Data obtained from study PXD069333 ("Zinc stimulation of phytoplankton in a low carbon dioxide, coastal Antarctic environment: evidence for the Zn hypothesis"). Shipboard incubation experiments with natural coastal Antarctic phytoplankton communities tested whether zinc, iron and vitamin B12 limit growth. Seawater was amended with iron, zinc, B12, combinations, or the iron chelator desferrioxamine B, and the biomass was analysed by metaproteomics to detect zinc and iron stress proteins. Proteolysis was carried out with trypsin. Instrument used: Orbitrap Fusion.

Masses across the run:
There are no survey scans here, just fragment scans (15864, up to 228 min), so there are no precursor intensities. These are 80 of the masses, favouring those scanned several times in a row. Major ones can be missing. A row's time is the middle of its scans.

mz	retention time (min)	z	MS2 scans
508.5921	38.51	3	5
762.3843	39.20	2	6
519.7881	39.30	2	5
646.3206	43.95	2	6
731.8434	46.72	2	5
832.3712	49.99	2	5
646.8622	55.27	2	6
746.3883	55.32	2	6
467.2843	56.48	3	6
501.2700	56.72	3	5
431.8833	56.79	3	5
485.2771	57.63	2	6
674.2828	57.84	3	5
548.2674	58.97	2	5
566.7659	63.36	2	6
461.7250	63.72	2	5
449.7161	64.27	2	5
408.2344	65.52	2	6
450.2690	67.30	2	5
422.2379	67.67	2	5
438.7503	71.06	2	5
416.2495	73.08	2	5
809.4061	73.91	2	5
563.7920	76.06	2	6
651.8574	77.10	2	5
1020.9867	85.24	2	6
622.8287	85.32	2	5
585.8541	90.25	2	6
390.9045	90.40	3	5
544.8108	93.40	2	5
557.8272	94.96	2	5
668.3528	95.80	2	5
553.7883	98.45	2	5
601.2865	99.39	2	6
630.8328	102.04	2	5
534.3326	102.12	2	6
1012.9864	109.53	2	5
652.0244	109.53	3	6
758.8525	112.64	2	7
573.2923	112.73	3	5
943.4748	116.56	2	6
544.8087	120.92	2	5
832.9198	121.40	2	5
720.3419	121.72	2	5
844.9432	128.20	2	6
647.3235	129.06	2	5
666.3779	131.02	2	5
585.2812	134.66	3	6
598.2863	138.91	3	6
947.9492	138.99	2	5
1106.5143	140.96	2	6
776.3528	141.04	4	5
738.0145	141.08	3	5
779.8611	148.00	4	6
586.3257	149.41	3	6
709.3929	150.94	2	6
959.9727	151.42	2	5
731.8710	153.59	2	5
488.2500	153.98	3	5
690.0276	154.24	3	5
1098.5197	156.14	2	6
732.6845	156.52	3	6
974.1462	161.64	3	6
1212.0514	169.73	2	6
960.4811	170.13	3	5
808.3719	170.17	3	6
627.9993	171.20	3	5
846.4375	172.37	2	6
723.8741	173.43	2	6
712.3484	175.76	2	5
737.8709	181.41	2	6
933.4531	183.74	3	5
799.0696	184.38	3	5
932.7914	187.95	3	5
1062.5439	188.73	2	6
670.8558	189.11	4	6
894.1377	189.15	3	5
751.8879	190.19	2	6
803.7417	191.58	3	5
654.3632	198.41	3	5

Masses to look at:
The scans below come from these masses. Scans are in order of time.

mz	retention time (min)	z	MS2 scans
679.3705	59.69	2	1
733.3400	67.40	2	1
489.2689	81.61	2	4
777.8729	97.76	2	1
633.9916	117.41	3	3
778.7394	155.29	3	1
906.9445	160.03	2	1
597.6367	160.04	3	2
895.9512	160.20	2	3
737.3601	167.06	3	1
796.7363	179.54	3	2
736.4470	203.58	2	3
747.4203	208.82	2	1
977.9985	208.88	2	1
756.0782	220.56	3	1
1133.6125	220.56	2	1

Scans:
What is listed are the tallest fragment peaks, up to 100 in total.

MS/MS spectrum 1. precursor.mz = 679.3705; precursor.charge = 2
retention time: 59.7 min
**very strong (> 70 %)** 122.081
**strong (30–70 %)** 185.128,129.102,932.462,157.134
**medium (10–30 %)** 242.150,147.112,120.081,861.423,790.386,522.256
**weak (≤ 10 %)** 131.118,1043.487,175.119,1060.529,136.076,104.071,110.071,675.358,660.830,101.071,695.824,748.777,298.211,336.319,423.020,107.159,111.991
Proposed peptides:
* ALIQAADDADKVK (0.99)
Peaks accounted for:
ion	m/z
y1	147.112
y6	675.358
y7	790.386
y8	861.423
y9	932.462
y10	1060.529
b2	185.128
b3	298.211
y1-H2O	129.102
y10-NH3	1043.487
y10-NH3++	522.256
a2	157.134
IQ internal	242.150
imm. Q	101.071

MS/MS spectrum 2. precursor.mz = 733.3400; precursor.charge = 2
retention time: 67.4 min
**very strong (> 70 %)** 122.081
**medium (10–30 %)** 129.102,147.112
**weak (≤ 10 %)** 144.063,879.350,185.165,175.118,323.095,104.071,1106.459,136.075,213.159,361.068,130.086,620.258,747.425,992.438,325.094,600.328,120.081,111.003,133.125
Proposed peptides: unknown

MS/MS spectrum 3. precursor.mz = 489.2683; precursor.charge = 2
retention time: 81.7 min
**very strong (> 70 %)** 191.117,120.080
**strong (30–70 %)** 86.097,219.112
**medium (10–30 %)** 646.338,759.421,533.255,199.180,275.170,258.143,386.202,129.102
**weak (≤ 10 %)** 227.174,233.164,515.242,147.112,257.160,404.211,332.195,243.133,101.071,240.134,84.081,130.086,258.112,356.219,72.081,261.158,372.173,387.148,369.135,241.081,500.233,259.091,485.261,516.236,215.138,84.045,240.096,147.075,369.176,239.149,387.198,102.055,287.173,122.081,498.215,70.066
Proposed peptides: unknown

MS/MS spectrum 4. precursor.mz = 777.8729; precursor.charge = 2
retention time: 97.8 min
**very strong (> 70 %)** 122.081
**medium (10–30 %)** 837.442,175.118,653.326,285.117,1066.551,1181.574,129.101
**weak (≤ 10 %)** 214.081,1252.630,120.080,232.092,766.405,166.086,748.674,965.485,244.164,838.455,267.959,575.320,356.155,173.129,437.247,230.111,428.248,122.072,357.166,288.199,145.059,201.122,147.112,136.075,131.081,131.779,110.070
Proposed peptides:
* SGSAADTQALTDYVR (0.99)
Peaks accounted for:
ion	m/z
y1	175.118
y3	437.247
y5	653.326
y6	766.405
y7	837.442
y9	1066.551
y10	1181.574
y11	1252.630
b2	145.059
b3	232.092
b3-H2O	214.081
b4-H2O	285.117
b5-H2O	356.155
TQ internal	230.111
imm. Y	136.075

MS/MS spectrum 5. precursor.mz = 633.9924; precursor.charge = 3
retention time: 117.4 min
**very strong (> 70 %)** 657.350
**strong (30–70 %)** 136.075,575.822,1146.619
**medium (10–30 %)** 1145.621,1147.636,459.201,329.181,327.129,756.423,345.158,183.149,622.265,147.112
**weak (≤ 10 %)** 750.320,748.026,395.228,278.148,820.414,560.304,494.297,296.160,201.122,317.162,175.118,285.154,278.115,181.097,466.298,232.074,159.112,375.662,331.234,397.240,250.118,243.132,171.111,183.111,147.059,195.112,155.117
Proposed peptides:
* C[Propionamide]GINYQPPTVVPGGDLAK (0.75)
* something else (0.25)
Peaks accounted for:
ion	m/z
y1	147.112
y3	331.234
y6	560.304
y7	657.350
y7++	329.181
y8	756.423
y12++	575.822
b2	232.074
b3	345.158
b4	459.201
b5	622.265
b6	750.320
y2-NH3	201.122
a1	147.059
a3	317.162
GI internal	171.111
PP internal	195.112
NY-CO internal	250.118
NY internal	278.115
PPT-H2O internal	278.148
GIN internal	285.154
PPT internal	296.160
PGGD internal	327.129
PPTV internal	395.228
PPTVV internal	494.297
imm. Y	136.075

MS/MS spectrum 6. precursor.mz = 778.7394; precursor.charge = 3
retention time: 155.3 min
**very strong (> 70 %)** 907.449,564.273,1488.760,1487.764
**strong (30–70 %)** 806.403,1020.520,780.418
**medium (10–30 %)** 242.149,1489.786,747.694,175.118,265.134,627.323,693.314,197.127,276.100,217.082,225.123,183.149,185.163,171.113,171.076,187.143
Proposed peptides:
* M[Oxidation]QADKLKPQEQLTLEPYER via the M+1 peak (0.85)
* something else (0.15)
Peaks accounted for:
ion	m/z
y1	175.118
y4	564.273
y5	693.314
y6	806.403
y7	907.449
y8	1020.520
b2	276.100
QL internal	242.149

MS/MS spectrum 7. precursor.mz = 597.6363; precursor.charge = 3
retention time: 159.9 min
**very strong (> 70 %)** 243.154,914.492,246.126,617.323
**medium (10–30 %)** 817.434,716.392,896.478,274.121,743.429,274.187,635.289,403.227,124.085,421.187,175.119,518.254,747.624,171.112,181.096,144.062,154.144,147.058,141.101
Proposed peptides:
* C[Carbamidomethyl]LFVDLEPTVVDEVR (0.99)
Peaks accounted for:
ion	m/z
y1	175.119
y2	274.187
y3	403.227
y4	518.254
y5	617.323
y6	716.392
y7	817.434
y8	914.492
b2	274.121
b3	421.187
b5	635.289
y8-H2O	896.478
a2	246.126

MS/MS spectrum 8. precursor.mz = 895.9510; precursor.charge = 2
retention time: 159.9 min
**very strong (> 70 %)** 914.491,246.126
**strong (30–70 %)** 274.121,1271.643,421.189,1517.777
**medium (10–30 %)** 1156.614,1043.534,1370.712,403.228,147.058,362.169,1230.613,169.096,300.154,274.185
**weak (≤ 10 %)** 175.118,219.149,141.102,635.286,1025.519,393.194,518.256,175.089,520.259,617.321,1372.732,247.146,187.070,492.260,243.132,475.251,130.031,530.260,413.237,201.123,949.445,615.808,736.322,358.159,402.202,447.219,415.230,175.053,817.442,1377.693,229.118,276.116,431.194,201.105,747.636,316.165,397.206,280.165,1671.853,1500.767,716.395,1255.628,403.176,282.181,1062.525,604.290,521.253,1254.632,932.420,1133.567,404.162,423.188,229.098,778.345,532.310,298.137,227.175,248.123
The same neutral mass as scan 7, in a different charge state and at about the same time. Shared peaks include scan 7's y1, y2, y3, y4, y5, y6, y7 and y8.
Proposed peptides:
* C[Carbamidomethyl]LFVDLEPTVVDEVR (0.99)
Peaks accounted for:
ion	m/z
y1	175.118
y2	274.185
y3	403.228
y4	518.256
y5	617.321
y6	716.395
y7	817.442
y8	914.491
y9	1043.534
y10	1156.614
y11	1271.643
y12	1370.712
y13	1517.777
b2	274.121
b3	421.189
b4	520.259
b5	635.286
y9-H2O	1025.519
b3-H2O	403.176
b11-H2O	1255.628
a2	246.126
a3	393.194
a4	492.260
TV internal	201.123
DL internal	229.118
LE internal	243.132
DLE internal	358.159
FVD internal	362.169
LFVD internal	475.251

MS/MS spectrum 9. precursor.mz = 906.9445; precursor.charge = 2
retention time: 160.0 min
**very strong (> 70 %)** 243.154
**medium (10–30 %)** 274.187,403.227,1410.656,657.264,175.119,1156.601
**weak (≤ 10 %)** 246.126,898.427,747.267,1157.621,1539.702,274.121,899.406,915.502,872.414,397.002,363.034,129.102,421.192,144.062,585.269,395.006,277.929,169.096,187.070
Against scan 8, this peptide measures about 21.99 Da heavier. Recurring here: that scan's b2, b3, y1, y2, y3 and y10. Moved by the same mass: that scan's b5 to 657.264.
Proposed peptides:
* C[Carbamidomethyl]LFVDLEPTVVDEVR + a sodium ion in place of a proton (+21.982 Da) (site open) (0.90)
Peaks accounted for:
ion	m/z
y1	175.119
y2	274.187
y3	403.227
y10	1156.601
b2	274.121
b3	421.192
b5	657.264
b7	899.406
b12	1410.656
b13	1539.702
a2	246.126
parent-NH3++	898.427

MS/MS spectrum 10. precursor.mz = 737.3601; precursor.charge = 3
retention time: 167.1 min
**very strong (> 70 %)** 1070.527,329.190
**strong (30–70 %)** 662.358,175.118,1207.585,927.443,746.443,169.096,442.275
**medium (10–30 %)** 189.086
Proposed peptides:
* STPASM[Oxidation]DALLHFNFGYIPGR (0.90)
Peaks accounted for:
ion	m/z
y1	175.118
y3	329.190
y4	442.275
y6	662.358
y9	1070.527
y10	1207.585
y16++	927.443
b2	189.086
PA internal	169.096

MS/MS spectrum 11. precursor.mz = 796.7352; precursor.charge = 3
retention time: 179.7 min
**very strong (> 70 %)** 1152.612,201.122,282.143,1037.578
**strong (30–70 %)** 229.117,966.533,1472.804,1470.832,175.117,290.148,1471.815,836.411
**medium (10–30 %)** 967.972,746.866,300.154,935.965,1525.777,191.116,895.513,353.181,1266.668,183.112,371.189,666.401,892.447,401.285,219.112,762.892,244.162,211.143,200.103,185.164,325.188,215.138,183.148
Proposed peptides:
* EVAAFAQFGSDLDAATQHQLLR (0.99)
Peaks accounted for:
ion	m/z
y1	175.117
y3	401.285
y5	666.401
y7	895.513
y8	966.533
y9	1037.578
y10	1152.612
y14++	762.892
y15++	836.411
y17++	935.965
b2	229.117
b3	300.154
b4	371.189
y5-NH3++	325.188
b3-H2O	282.143
b4-H2O	353.181
a2	201.122
AF-CO internal	191.116
AQ internal	200.103
AF internal	219.112
AAF internal	290.148

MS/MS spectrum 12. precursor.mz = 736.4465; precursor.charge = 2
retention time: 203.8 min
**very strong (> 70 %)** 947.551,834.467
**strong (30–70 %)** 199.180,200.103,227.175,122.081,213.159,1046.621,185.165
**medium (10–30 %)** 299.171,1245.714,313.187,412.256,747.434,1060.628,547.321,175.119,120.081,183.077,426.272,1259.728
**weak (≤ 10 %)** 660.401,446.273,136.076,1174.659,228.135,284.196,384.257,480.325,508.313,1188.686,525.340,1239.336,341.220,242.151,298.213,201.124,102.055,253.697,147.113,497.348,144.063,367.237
Proposed peptides:
* LIAQVISSLTASLR (0.80)
* LVAQIISSLTASLR (0.10)
Peaks accounted for, assuming the first:
ion	m/z
y1	175.119
y4	446.273
y5	547.321
y6	660.401
y7	747.434
y8	834.467
y9	947.551
y10	1046.621
y12	1245.714
b2	227.175
b3	298.213
b4	426.272
b5	525.340
b5-NH3	508.313
a2	199.180
a5	497.348
VI-CO internal	185.165
AQ internal	200.103
IS internal	201.124
VI internal	213.159
QV internal	228.135
AQV internal	299.171
IAQ internal	313.187
QVI internal	341.220
IAQV internal	412.256

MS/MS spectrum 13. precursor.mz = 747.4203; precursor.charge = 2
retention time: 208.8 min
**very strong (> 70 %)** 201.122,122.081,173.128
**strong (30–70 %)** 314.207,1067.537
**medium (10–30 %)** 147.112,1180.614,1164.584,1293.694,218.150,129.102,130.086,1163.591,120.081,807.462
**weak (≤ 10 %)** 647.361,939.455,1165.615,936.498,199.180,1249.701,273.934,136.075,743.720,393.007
Proposed peptides:
* TVLIMELINNIAK, carrying a sodium ion in place of a proton (+21.982 Da) at an undetermined site (0.90)
Peaks accounted for:
ion	m/z
y1	147.112
y2	218.150
y8	936.498
y9	1067.537
y10	1180.614
y11	1293.694
y11++	647.361
b2	201.122
b3	314.207
b10	1163.591
y1-H2O	129.102
y1-NH3	130.086
a2	173.128
b10 isotope	1164.584

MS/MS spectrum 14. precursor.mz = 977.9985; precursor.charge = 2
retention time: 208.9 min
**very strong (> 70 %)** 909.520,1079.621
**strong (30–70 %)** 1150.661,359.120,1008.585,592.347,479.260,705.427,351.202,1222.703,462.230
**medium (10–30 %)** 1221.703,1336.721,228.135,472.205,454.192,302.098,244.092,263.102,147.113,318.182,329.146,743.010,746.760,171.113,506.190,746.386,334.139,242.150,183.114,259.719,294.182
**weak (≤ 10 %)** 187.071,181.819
Proposed peptides:
* LGGEDFDAAAVGFLLQGFK (0.99)
Peaks accounted for:
ion	m/z
y1	147.113
y2	294.182
y3	351.202
y4	479.260
y5	592.347
y6	705.427
y8	909.520
y9	1008.585
y10	1079.621
y11	1150.661
y12	1221.703
y13	1336.721
b2	171.113
b3	228.135
b5	472.205
y4-NH3	462.230
b5-H2O	454.192
GE internal	187.071
LQ internal	242.150
GGE internal	244.092
DF internal	263.102
GED internal	302.098
GFL internal	318.182
DAAA internal	329.146
FDA internal	334.139
GGED internal	359.120

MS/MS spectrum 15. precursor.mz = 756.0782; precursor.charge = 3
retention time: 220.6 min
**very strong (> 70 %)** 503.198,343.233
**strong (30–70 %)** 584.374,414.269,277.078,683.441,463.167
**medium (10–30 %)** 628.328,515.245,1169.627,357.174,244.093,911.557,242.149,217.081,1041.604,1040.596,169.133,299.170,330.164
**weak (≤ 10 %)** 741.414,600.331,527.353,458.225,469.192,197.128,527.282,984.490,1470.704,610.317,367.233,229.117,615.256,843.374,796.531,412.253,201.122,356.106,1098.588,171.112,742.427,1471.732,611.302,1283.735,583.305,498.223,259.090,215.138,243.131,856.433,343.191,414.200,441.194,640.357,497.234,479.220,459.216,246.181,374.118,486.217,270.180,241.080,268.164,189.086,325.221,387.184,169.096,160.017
Proposed peptides:
* TDIQGIIDQLEEDLVGLAPVK (0.99)
Peaks accounted for:
ion	m/z
y2	246.181
y3	343.233
y4	414.269
y5	527.353
y6	584.374
y7	683.441
y8	796.531
y9	911.557
y10	1040.596
y11	1169.627
b2	217.081
b3	330.164
b4	458.225
b5	515.245
b6	628.328
b7	741.414
b8	856.433
b9	984.490
b13	1470.704
y3-H2O	325.221
b4-NH3	441.194
b5-H2O	497.234
b5-NH3	498.223
b6-H2O	610.317
b6-NH3	611.302
a2	189.086
a6	600.331
AP internal	169.096
PV-CO internal	169.133
GI internal	171.112
PV internal	197.128
DI-CO internal	201.122
LE-CO internal	215.138
DI internal	229.117
EE-H2O internal	241.080
IQ internal	242.149
LE internal	243.131
DQ internal	244.093
EE internal	259.090
APV internal	268.164
LVG internal	270.180
IQG internal	299.170
EED-H2O internal	356.106
DIQ internal	357.174
EED internal	374.118
IQGI internal	412.253
DIQG internal	414.200
DQLE internal	486.217
y10 isotope	1041.604

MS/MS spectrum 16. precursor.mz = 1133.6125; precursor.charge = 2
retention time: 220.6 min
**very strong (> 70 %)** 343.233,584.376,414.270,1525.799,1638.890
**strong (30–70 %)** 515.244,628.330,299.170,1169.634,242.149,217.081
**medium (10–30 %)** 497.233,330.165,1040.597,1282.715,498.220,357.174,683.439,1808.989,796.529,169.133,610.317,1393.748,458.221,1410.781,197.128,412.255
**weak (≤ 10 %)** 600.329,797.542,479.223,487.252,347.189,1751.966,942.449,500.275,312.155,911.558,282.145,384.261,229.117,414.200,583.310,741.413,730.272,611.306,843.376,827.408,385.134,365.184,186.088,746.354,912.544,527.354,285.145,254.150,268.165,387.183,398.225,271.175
The same neutral mass as scan 15, in a different charge state and at about the same time. Shared peaks include scan 15's y4, y5, y6, y7, y8, y9, y10 and y11.
Proposed peptides:
* TDIQGIIDQLEEDLVGLAPVK (0.99)
Peaks accounted for:
ion	m/z
y3	343.233
y4	414.270
y5	527.354
y6	584.376
y7	683.439
y8	796.529
y9	911.558
y10	1040.597
y11	1169.634
y12	1282.715
y13	1410.781
y14	1525.799
y15	1638.890
y16	1751.966
y17	1808.989
b2	217.081
b3	330.165
b4	458.221
b5	515.244
b6	628.330
b7	741.413
y13-NH3	1393.748
b3-H2O	312.155
b5-H2O	497.233
b5-NH3	498.220
b6-H2O	610.317
b6-NH3	611.306
a5	487.252
a6	600.329
PV-CO internal	169.133
QG internal	186.088
PV internal	197.128
DI internal	229.117
IQ internal	242.149
APV internal	268.165
IQG internal	299.170
DIQ internal	357.174
IQGI internal	412.255
DIQG internal	414.200

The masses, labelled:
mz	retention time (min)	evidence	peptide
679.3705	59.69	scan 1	ALIQAADDADKVK
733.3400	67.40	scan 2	no label
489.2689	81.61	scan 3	no label
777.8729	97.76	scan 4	SGSAADTQALTDYVR
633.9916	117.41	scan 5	C[Propionamide]GINYQPPTVVPGGDLAK (uncertain)
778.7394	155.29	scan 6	M[Oxidation]QADKLKPQEQLTLEPYER via the M+1 peak
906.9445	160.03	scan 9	C[Carbamidomethyl]LFVDLEPTVVDEVR, carrying a sodium ion in place of a proton (+21.982 Da) at an undetermined site
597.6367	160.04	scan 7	C[Carbamidomethyl]LFVDLEPTVVDEVR
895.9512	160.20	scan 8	C[Carbamidomethyl]LFVDLEPTVVDEVR
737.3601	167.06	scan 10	STPASM[Oxidation]DALLHFNFGYIPGR
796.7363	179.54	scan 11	EVAAFAQFGSDLDAATQHQLLR
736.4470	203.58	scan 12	LIAQVISSLTASLR (uncertain)
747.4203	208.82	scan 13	TVLIMELINNIAK + a sodium ion in place of a proton (+21.982 Da) (site open)
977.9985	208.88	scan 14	LGGEDFDAAAVGFLLQGFK
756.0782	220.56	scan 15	TDIQGIIDQLEEDLVGLAPVK
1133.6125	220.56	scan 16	TDIQGIIDQLEEDLVGLAPVK